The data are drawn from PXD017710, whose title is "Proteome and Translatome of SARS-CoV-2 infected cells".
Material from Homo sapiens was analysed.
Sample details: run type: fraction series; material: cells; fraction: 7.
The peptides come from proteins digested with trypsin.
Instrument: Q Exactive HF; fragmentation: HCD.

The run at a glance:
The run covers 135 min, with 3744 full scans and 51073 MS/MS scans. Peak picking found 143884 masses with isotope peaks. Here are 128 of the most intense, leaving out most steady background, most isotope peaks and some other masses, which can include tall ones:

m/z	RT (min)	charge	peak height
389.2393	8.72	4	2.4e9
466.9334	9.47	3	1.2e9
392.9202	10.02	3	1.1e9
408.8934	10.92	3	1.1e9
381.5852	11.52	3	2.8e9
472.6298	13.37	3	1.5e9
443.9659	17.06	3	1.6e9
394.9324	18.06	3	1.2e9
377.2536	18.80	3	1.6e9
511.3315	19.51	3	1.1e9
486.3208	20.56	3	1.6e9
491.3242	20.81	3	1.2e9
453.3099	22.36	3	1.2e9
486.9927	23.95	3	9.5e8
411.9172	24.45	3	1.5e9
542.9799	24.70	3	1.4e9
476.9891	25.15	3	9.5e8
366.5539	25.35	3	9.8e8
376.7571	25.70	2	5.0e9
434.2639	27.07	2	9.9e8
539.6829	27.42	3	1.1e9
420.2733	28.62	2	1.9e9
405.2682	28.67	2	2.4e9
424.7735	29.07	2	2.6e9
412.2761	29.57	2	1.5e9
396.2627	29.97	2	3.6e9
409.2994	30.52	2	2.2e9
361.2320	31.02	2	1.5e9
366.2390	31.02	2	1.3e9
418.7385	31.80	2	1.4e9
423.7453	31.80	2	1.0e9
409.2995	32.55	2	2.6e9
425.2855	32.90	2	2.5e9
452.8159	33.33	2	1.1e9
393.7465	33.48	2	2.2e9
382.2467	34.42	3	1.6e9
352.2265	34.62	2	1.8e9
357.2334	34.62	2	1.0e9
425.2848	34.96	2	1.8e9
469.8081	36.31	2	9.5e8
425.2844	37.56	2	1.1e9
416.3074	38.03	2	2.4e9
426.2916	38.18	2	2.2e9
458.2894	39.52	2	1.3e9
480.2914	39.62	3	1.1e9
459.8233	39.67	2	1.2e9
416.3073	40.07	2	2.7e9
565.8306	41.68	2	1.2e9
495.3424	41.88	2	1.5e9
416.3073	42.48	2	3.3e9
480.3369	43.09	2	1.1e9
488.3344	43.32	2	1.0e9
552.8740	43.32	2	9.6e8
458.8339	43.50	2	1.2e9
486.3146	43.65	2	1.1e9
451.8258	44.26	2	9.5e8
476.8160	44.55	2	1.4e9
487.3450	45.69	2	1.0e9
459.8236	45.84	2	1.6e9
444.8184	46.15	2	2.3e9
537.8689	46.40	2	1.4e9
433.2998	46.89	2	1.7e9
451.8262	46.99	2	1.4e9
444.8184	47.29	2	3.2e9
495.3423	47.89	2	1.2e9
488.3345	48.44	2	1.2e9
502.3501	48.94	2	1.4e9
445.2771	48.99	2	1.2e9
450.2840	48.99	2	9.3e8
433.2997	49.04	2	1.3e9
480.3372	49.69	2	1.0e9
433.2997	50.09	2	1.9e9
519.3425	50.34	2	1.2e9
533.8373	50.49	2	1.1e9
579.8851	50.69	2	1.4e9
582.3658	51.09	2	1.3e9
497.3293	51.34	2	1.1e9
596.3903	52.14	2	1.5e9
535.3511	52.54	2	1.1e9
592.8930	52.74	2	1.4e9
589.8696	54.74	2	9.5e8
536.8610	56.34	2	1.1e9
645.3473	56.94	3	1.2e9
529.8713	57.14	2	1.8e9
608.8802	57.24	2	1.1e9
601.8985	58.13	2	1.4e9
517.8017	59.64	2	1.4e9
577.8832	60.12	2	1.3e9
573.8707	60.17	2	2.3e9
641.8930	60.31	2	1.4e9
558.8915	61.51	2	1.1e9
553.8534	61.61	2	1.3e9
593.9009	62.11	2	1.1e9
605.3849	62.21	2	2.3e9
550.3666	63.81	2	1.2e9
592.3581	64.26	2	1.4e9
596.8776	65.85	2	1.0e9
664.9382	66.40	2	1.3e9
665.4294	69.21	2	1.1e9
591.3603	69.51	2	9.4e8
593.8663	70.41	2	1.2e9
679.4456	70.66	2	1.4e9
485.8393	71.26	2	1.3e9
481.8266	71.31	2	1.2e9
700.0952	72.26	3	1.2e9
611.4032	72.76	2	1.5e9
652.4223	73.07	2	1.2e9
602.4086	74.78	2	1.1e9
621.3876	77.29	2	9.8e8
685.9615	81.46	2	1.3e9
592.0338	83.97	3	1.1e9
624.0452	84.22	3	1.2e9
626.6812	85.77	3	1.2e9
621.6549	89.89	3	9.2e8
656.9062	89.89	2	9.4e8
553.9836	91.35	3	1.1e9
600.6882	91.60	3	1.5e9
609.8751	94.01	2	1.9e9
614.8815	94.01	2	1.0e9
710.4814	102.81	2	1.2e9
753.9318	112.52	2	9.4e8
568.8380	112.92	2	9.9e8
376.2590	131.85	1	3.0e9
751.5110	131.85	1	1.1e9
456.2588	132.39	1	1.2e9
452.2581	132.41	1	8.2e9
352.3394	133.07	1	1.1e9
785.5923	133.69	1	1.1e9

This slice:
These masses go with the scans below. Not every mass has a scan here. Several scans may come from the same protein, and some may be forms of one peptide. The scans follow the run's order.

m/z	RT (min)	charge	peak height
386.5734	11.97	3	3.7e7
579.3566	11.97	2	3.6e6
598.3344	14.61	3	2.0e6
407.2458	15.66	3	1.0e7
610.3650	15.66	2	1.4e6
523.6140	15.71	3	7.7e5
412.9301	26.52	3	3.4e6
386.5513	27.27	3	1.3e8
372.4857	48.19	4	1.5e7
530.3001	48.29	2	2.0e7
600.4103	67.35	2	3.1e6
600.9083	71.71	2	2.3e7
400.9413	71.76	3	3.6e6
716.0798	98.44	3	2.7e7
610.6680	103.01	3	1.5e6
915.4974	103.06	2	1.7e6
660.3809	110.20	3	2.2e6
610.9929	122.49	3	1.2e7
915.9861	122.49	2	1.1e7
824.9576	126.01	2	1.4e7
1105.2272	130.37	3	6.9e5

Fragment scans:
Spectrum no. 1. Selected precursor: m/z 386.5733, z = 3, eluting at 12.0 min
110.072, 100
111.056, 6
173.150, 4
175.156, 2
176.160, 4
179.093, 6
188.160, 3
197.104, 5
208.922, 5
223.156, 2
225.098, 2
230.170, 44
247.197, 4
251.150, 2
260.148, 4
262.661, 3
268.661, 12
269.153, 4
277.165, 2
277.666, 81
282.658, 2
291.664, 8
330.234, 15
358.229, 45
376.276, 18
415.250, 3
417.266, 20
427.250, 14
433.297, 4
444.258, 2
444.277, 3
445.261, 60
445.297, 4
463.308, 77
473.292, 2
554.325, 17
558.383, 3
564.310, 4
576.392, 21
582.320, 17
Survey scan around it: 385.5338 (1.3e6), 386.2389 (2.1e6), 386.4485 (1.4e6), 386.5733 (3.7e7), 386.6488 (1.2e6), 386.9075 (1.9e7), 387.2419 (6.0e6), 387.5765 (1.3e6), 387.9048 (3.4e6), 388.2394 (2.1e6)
Sequence: [TMT6plex]-AGSHISK[TMT6plex]
Posterior probability: 0.75
Assigned peaks: immonium H = 110.072 | internal-SH-CO = 197.104 | y2-H2O^2+ = 223.156 | internal-SH = 225.098 | intact tag = 230.170 | internal-HI = 251.150 | b4-H2O^2+ = 282.658 | b4^2+ = 291.664 | a2 = 330.234 | b2 = 358.229 | y1 = 376.276 | a3 = 417.266 | b3-H2O = 427.250 | b3 = 445.261 | y2-H2O = 445.297 | y2 = 463.308 | a4 = 554.325 | y3-H2O = 558.383 | b4-H2O = 564.310 | y3 = 576.392 | b4 = 582.320

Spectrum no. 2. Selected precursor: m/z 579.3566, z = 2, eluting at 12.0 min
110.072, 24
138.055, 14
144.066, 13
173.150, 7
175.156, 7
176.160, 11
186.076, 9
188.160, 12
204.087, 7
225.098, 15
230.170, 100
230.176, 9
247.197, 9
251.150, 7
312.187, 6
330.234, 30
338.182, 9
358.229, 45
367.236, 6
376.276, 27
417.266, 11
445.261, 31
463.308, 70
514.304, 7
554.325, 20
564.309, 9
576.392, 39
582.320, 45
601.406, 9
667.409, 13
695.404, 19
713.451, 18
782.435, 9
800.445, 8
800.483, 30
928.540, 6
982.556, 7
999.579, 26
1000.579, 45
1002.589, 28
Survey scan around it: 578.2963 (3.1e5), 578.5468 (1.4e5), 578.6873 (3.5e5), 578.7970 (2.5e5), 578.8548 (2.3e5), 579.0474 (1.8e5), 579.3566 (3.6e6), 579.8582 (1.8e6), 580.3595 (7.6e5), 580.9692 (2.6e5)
Sequence: [TMT6plex]-AGSHISK[TMT6plex]
Posterior probability: 0.70
Close rivals: [TMT6plex]-AGSIHSK[TMT6plex] [0.05]
Assigned peaks under the best match: immonium H = 110.072 | internal-SH = 225.098 | intact tag = 230.170 | internal-HI = 251.150 | a2 = 330.234 | internal-SHI = 338.182 | b2 = 358.229 | y1 = 376.276 | a3 = 417.266 | b3 = 445.261 | y2 = 463.308 | a4 = 554.325 | b4-H2O = 564.309 | y3 = 576.392 | b4 = 582.320 | a5 = 667.409 | b5 = 695.404 | y4 = 713.451 | b6 = 782.435 | y5 = 800.483

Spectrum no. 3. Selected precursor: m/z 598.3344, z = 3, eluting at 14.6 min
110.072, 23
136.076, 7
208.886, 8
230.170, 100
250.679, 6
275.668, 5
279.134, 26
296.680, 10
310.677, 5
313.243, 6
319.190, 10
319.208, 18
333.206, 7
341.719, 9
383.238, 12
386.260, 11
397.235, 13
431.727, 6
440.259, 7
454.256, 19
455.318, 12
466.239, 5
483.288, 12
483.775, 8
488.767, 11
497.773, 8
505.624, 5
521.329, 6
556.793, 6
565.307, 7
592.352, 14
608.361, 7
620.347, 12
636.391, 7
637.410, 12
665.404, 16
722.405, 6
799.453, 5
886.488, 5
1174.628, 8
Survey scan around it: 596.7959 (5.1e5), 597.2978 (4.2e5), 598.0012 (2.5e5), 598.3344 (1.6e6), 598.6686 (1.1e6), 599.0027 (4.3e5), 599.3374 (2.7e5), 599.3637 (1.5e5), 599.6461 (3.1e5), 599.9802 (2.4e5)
Sequence: [TMT6plex]-R[Dimethyl]GGHQNSYK[TMT6plex]PY
Posterior probability: 0.80
Source protein: Heterogeneous nuclear ribonucleoprotein D0 (HNRNPD, Q14103), if the peptide is right
Assigned peaks: immonium H = 110.072 | immonium Y = 136.076 | intact tag = 230.170 | y2 = 279.134 | b4^2+ = 333.206 | b5^2+ = 397.235 | b6^2+ = 454.256 | b7-H2O^2+ = 488.767 | b7^2+ = 497.773 | internal-SYK[TMT6plex] = 608.361 | y3 = 636.391 | a4 = 637.410 | b4 = 665.404 | internal-NSYK[TMT6plex] = 722.405 | y4 = 799.453 | y5 = 886.488

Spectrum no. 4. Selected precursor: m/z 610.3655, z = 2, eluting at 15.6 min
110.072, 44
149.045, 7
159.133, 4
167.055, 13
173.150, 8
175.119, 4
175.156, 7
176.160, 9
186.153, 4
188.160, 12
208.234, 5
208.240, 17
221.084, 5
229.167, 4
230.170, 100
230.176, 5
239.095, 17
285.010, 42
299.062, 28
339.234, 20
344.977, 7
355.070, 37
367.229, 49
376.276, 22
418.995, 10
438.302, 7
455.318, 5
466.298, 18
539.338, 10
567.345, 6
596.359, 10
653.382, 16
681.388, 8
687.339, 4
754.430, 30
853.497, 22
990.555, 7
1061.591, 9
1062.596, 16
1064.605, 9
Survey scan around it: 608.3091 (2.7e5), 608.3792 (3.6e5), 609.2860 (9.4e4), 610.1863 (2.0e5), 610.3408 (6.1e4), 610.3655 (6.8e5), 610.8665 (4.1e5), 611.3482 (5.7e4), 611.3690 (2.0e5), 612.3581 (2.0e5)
Sequence: [TMT6plex]-HVTGGYK[TMT6plex]
Posterior probability: 0.99
Source protein: Sorting nexin-30 (SNX30, Q5VWJ9)
Assigned peaks: immonium H = 110.072 | intact tag = 230.170 | a1 = 339.234 | b1 = 367.229 | y1 = 376.276 | a2 = 438.302 | b2 = 466.298 | y2 = 539.338 | b3 = 567.345 | y3 = 596.359 | y4 = 653.382 | b5 = 681.388 | y5 = 754.430 | y6 = 853.497

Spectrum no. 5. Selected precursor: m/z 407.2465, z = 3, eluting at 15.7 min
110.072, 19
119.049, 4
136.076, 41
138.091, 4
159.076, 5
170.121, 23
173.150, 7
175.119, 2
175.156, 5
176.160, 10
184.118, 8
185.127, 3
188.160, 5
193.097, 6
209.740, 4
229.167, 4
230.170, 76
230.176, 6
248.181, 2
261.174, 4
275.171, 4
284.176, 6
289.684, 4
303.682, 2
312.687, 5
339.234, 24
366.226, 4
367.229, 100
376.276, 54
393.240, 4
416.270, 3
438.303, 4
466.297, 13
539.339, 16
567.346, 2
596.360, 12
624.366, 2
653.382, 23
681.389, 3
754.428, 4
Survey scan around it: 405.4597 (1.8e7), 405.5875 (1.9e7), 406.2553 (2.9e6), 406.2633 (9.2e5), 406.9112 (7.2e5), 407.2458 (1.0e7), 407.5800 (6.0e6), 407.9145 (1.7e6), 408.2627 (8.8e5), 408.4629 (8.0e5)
The same neutral mass as scan 4, in a different charge state and at about the same time. Recurring here: scan 4's b2, b3, b5, y1, y2, y3, y4 and y5.
Sequence: [TMT6plex]-HVTGGYK[TMT6plex]
Posterior probability: 0.99
Source protein: Sorting nexin-30 (SNX30, Q5VWJ9)
Assigned peaks: immonium H = 110.072 | immonium Y = 136.076 | internal-TG = 159.076 | b1^2+ = 184.118 | intact tag = 230.170 | b3-H2O^2+ = 275.171 | b3^2+ = 284.176 | b4-H2O^2+ = 303.682 | b4^2+ = 312.687 | a1 = 339.234 | b1 = 367.229 | y1 = 376.276 | a2 = 438.303 | b2 = 466.297 | y2 = 539.339 | b3 = 567.346 | y3 = 596.360 | b4 = 624.366 | y4 = 653.382 | b5 = 681.389 | y5 = 754.428

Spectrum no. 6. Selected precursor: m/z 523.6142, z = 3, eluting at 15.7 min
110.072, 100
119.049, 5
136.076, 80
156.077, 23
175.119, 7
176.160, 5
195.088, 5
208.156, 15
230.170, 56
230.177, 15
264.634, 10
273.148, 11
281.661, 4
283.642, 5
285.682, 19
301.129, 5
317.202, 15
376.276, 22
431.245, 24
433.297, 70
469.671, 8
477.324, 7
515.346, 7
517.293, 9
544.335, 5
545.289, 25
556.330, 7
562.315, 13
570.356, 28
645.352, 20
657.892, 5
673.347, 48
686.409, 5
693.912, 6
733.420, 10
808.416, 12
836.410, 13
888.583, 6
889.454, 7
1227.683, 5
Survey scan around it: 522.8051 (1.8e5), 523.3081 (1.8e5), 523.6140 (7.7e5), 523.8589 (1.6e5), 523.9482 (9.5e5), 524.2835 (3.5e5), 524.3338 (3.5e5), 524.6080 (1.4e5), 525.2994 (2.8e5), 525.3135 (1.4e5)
Sequence: [TMT6plex]-SNNQYYHGK[TMT6plex]
Posterior probability: 0.99
Source protein: Terminal nucleotidyltransferase 4B (TENT4B, Q8NDF8)
Assigned peaks: immonium H = 110.072 | immonium Y = 136.076 | internal-HG = 195.088 | intact tag = 230.170 | y3^2+ = 285.682 | internal-YH = 301.129 | b1 = 317.202 | y1 = 376.276 | b2 = 431.245 | y2 = 433.297 | a3 = 517.293 | b3 = 545.289 | y3 = 570.356 | a4 = 645.352 | b4 = 673.347 | y4 = 733.420 | a5 = 808.416 | b5 = 836.410

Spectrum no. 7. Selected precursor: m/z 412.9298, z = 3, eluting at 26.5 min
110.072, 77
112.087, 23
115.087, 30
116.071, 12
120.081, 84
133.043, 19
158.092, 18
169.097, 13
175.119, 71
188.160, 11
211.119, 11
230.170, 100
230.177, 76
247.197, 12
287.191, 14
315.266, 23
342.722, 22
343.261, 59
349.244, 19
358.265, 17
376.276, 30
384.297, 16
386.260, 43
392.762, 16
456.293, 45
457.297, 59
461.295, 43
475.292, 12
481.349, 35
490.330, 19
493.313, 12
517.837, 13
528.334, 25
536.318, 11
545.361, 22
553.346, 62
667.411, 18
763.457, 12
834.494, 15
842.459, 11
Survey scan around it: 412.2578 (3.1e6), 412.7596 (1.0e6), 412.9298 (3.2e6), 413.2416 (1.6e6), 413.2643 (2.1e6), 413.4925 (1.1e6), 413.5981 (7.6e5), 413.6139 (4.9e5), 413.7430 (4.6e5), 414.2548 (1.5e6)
Sequence: [TMT6plex]-GVAARPPALR
Posterior probability: 0.99
Source protein: Glycolipid transfer protein domain-containing protein 2 (GLTPD2, A6NH11)
Assigned peaks: immonium R-NH3 = 112.087 | y1-NH3 = 158.092 | y1 = 175.119 | intact tag = 230.170 | b1 = 287.191 | b5^2+ = 342.722 | a2 = 358.265 | b2 = 386.260 | y4 = 456.293 | b3 = 457.297 | b8^2+ = 475.292 | b4 = 528.334 | y5-NH3 = 536.318 | y5 = 553.346 | b5-NH3 = 667.411 | y7-NH3 = 763.457 | y8-NH3 = 834.494

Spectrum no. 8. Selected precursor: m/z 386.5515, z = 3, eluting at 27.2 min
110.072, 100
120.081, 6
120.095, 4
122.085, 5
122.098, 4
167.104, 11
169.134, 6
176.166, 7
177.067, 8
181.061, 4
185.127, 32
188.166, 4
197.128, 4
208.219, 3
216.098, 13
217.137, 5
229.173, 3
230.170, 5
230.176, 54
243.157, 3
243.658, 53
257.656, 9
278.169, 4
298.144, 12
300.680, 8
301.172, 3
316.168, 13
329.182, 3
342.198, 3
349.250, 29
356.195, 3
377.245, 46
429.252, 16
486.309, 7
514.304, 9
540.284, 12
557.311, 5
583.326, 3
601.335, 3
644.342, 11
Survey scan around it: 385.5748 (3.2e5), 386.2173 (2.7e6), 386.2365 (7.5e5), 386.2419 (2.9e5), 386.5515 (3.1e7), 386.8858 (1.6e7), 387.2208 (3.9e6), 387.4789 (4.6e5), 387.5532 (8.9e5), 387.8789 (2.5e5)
Sequence: unknown

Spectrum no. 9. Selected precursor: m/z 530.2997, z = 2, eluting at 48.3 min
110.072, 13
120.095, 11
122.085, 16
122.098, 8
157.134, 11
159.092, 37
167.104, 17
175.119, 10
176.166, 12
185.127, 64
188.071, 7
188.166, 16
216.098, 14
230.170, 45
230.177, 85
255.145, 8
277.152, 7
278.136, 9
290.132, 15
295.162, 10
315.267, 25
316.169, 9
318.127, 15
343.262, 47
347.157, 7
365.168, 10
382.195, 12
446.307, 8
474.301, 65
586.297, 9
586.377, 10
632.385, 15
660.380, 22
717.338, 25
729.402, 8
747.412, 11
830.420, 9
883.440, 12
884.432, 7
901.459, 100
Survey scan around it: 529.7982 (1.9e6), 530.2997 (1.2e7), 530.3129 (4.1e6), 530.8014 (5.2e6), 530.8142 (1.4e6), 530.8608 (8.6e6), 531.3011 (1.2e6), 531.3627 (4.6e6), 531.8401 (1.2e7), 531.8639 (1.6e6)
Sequence: no reliable match

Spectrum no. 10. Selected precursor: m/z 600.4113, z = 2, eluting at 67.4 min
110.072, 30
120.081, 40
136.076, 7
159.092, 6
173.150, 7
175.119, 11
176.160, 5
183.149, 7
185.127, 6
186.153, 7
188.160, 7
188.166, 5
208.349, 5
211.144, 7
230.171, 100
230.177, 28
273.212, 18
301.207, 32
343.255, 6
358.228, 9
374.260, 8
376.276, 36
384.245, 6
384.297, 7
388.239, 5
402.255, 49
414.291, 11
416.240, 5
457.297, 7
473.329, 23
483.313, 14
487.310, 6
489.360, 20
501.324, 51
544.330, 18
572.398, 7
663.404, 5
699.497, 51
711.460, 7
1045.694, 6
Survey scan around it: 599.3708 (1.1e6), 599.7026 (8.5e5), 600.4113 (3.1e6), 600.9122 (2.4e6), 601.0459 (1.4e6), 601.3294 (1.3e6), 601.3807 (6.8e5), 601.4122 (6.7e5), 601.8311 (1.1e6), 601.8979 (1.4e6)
Sequence: [TMT6plex]-ATVPIIK[TMT6plex]
Posterior probability: 0.95
Source protein: Terminal nucleotidyltransferase 4B (TENT4B, Q8NDF8) (or a close relative)
Assigned peaks: internal-PI-CO = 183.149 | internal-PI = 211.144 | intact tag = 230.171 | a1 = 273.212 | b1 = 301.207 | a2 = 374.260 | y1 = 376.276 | b2-H2O = 384.245 | b2 = 402.255 | a3 = 473.329 | b3-H2O = 483.313 | y2 = 489.360 | b3 = 501.324 | y4 = 699.497 | b5 = 711.460

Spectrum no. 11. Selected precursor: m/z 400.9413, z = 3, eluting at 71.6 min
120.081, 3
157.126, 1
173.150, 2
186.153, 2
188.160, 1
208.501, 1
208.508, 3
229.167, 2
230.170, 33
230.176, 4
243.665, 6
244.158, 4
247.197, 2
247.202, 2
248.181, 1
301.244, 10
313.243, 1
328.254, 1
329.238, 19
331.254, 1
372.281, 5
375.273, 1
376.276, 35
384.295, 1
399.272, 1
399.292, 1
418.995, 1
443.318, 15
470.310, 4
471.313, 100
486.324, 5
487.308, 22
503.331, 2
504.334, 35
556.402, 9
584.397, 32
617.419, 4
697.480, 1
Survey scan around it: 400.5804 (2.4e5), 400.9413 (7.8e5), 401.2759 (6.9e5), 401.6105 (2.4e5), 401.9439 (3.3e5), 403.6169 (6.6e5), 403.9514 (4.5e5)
Sequence: [TMT6plex]-VAALIQK[TMT6plex]
Posterior probability: 0.90
Source protein: Bleomycin hydrolase (BLMH, Q13867) (or a close relative)
Assigned peaks: intact tag = 230.170 | y2-NH3^2+ = 244.158 | a1 = 301.244 | b1 = 329.238 | a2 = 372.281 | y1 = 376.276 | a3 = 443.318 | b3 = 471.313 | y2-H2O = 486.324 | y2-NH3 = 487.308 | y2 = 504.334 | a4 = 556.402 | b4 = 584.397 | y3 = 617.419 | b5 = 697.480

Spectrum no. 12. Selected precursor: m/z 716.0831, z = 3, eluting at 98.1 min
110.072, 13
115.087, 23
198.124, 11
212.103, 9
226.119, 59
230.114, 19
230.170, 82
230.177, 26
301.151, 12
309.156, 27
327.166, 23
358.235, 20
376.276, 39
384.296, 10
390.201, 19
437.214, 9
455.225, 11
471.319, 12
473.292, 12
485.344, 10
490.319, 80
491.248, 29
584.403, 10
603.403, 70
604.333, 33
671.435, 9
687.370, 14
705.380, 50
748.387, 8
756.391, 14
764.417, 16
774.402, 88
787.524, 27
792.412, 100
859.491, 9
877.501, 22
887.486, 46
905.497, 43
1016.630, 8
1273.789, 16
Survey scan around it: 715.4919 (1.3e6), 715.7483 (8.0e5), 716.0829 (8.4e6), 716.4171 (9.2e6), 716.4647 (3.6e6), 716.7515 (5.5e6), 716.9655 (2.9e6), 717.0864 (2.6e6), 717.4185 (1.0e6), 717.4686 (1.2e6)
Sequence: [TMT6plex]-C[Carbamidomethyl]TLTSIPQTQALLNK[TMT6plex]
Posterior probability: 0.99
Source protein: Protein transport protein Sec24A (SEC24A, O95486)
Assigned peaks: internal-PQ-CO = 198.124 | internal-QT-H2O = 212.103 | internal-PQ = 226.119 | internal-QT = 230.114 | intact tag = 230.170 | internal-TQA = 301.151 | internal-PQT-H2O = 309.156 | internal-PQT = 327.166 | y1 = 376.276 | b1 = 390.201 | internal-PQTQ = 455.225 | y2-NH3 = 473.292 | y2 = 490.319 | b2 = 491.248 | y3 = 603.403 | b3 = 604.333 | b4-H2O = 687.370 | b4 = 705.380 | a5 = 764.417 | b5-H2O = 774.402 | y5 = 787.524 | b5 = 792.412 | a6 = 877.501 | b6-H2O = 887.486 | b6 = 905.497 | y7 = 1016.630

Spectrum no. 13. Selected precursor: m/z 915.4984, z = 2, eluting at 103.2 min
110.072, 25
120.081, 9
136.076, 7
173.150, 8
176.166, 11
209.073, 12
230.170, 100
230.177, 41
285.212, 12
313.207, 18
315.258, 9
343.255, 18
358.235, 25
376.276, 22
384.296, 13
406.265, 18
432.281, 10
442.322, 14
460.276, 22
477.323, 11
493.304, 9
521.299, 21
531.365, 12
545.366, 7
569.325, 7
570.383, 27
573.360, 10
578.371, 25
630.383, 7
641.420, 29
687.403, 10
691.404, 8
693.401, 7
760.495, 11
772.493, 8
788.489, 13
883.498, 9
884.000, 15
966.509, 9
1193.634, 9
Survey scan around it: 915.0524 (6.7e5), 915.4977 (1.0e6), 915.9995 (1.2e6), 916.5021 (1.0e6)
Sequence: [TMT6plex]-M[Oxidation]FIGGLSWDTTK[TMT6plex]
Posterior probability: 0.90
Source protein: Heterogeneous nuclear ribonucleoprotein D0 (HNRNPD, Q14103)
Assigned peaks: immonium F = 120.081 | intact tag = 230.170 | y1 = 376.276 | b2-CH4SO = 460.276 | y2 = 477.323 | b3-CH4SO = 573.360 | y3 = 578.371 | b4-CH4SO = 630.383 | b5-CH4SO = 687.403 | y4 = 693.401 | precursor-CH4SO^2+ = 883.498 | precursor-CH4SO^2+ isotope = 884.000 | y6 = 966.509 | y9 = 1193.634

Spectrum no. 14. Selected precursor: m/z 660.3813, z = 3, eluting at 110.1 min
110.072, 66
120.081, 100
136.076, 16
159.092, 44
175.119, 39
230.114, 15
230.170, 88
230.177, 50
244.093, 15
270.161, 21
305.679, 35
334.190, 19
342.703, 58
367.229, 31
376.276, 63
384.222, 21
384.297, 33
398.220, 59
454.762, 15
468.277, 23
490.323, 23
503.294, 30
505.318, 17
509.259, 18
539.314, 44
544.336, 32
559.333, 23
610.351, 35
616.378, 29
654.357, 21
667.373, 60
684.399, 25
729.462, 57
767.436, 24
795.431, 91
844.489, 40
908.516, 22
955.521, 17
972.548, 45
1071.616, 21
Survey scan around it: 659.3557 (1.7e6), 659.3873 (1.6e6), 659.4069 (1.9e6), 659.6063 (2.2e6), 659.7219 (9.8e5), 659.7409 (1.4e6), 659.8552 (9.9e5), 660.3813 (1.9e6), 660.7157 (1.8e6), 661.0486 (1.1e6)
Sequence: [TMT6plex]-HTAAGQLVQDLLTQVR
Posterior probability: 0.99
Source protein: Ras and Rab interactor 1 (RIN1, Q13671)
Assigned peaks: immonium H = 110.072 | y1 = 175.119 | internal-TQ = 230.114 | intact tag = 230.170 | internal-QD = 244.093 | b3^2+ = 270.161 | b4^2+ = 305.679 | b5^2+ = 334.190 | b1 = 367.229 | b6^2+ = 398.220 | b7^2+ = 454.762 | b2 = 468.277 | y4 = 503.294 | b3 = 539.314 | b4 = 610.351 | y5 = 616.378 | b5 = 667.373 | y6 = 729.462 | a6 = 767.436 | b6 = 795.431 | y7 = 844.489 | b7 = 908.516 | y8-NH3 = 955.521 | y8 = 972.548 | y9 = 1071.616

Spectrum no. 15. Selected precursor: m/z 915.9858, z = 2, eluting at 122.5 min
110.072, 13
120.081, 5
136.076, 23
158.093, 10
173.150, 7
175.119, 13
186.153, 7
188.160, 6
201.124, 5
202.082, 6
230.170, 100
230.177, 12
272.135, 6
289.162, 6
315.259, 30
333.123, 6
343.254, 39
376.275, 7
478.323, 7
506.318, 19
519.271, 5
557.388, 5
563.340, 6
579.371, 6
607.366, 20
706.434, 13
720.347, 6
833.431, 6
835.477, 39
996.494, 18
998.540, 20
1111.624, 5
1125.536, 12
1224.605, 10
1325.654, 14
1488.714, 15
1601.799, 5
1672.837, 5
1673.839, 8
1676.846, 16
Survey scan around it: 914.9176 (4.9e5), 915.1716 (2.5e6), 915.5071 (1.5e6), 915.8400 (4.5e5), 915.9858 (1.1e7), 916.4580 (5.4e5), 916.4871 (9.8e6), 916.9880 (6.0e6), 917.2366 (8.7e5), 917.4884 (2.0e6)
Sequence: [TMT6plex]-LYTVEYLSNMVGGR
Posterior probability: 0.99
Source protein: Bleomycin hydrolase (BLMH, Q13867)
Assigned peaks: immonium Y = 136.076 | y1-NH3 = 158.093 | y1 = 175.119 | internal-TV = 201.124 | internal-SN = 202.082 | intact tag = 230.170 | y3-NH3 = 272.135 | y3 = 289.162 | a1 = 315.259 | internal-SNM = 333.123 | b1 = 343.254 | a2 = 478.323 | b2 = 506.318 | y5 = 519.271 | a3 = 579.371 | b3 = 607.366 | b4 = 706.434 | y7 = 720.347 | y8 = 833.431 | b5 = 835.477 | y9 = 996.494 | b6 = 998.540 | b7 = 1111.624 | y10 = 1125.536 | y11 = 1224.605 | y12 = 1325.654 | y13 = 1488.714

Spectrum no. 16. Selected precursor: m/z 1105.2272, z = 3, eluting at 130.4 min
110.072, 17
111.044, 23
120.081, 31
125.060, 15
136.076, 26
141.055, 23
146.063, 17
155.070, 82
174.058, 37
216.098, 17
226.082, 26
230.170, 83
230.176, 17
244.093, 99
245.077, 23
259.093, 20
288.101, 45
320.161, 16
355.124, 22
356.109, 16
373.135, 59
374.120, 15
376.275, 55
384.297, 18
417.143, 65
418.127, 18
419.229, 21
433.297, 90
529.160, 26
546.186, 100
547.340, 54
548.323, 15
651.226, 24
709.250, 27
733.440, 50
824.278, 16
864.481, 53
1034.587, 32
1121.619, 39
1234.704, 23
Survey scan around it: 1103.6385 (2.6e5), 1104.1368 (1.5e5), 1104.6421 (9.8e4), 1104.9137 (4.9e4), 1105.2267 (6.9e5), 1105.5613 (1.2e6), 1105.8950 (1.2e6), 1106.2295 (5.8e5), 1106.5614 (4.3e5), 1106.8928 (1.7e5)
Sequence: [Acetyl]-MNEEYDVIVLGTGLTEC[Carbamidomethyl]ILSGIMSVNGK[TMT6plex]
Posterior probability: 0.99
Source protein: Rab GDP dissociation inhibitor beta (GDI2, P50395)
Assigned peaks: immonium Y = 136.076 | a1 = 146.063 | b1 = 174.058 | internal-GTG = 216.098 | internal-NE-H2O = 226.082 | intact tag = 230.170 | internal-NE = 244.093 | internal-EE = 259.093 | b2 = 288.101 | internal-NEE-H2O = 355.124 | internal-NEE = 373.135 | y1 = 376.275 | b3 = 417.143 | y2 = 433.297 | b4-NH3 = 529.160 | b4 = 546.186 | y3 = 547.340 | b5 = 709.250 | y5 = 733.440 | b6 = 824.278 | y6 = 864.481 | y8 = 1034.587 | y9 = 1121.619 | y10 = 1234.704

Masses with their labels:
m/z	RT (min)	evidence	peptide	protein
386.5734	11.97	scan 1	[TMT6plex]-AGSHISK[TMT6plex] (uncertain)	-
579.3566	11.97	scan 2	[TMT6plex]-AGSHISK[TMT6plex] (uncertain)	-
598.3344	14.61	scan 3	[TMT6plex]-R[Dimethyl]GGHQNSYK[TMT6plex]PY (uncertain)	HNRNPD, if the peptide is right
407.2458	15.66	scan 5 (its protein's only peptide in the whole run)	[TMT6plex]-HVTGGYK[TMT6plex]	SNX30 (rests on one peptide)
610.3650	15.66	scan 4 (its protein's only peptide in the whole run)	[TMT6plex]-HVTGGYK[TMT6plex]	SNX30 (rests on one peptide)
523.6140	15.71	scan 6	[TMT6plex]-SNNQYYHGK[TMT6plex]	TENT4B
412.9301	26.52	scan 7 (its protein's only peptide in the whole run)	[TMT6plex]-GVAARPPALR	GLTPD2 (rests on one peptide)
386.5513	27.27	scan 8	unknown	-
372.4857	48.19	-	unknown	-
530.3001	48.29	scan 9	unknown	-
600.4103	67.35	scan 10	[TMT6plex]-ATVPIIK[TMT6plex]	TENT4B (or a close relative)
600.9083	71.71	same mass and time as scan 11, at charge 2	[TMT6plex]-VAALIQK[TMT6plex]	BLMH (or a close relative)
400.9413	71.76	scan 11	[TMT6plex]-VAALIQK[TMT6plex]	BLMH (or a close relative)
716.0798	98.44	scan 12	[TMT6plex]-C[Carbamidomethyl]TLTSIPQTQALLNK[TMT6plex]	SEC24A
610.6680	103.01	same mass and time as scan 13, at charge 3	[TMT6plex]-M[Oxidation]FIGGLSWDTTK[TMT6plex]	HNRNPD
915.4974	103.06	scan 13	[TMT6plex]-M[Oxidation]FIGGLSWDTTK[TMT6plex]	HNRNPD
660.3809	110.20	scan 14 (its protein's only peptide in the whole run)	[TMT6plex]-HTAAGQLVQDLLTQVR	RIN1 (rests on one peptide)
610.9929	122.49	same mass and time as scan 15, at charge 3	[TMT6plex]-LYTVEYLSNMVGGR	BLMH
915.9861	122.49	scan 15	[TMT6plex]-LYTVEYLSNMVGGR	BLMH
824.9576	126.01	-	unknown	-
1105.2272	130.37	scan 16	[Acetyl]-MNEEYDVIVLGTGLTEC[Carbamidomethyl]ILSGIMSVNGK[TMT6plex]	GDI2

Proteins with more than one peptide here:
- Scans 6 and 10: 2 peptides of Terminal nucleotidyltransferase 4B (TENT4B, Q8NDF8). These scans cover residues 215-221 and 549-557 of its 572 residues. 1 of the peptides could also come from a close relative.
- Scans 11 and 15: 2 peptides of Bleomycin hydrolase (BLMH, Q13867). These scans cover residues 11-17 and 283-296 of its 455 residues. 1 of the peptides could also come from a close relative.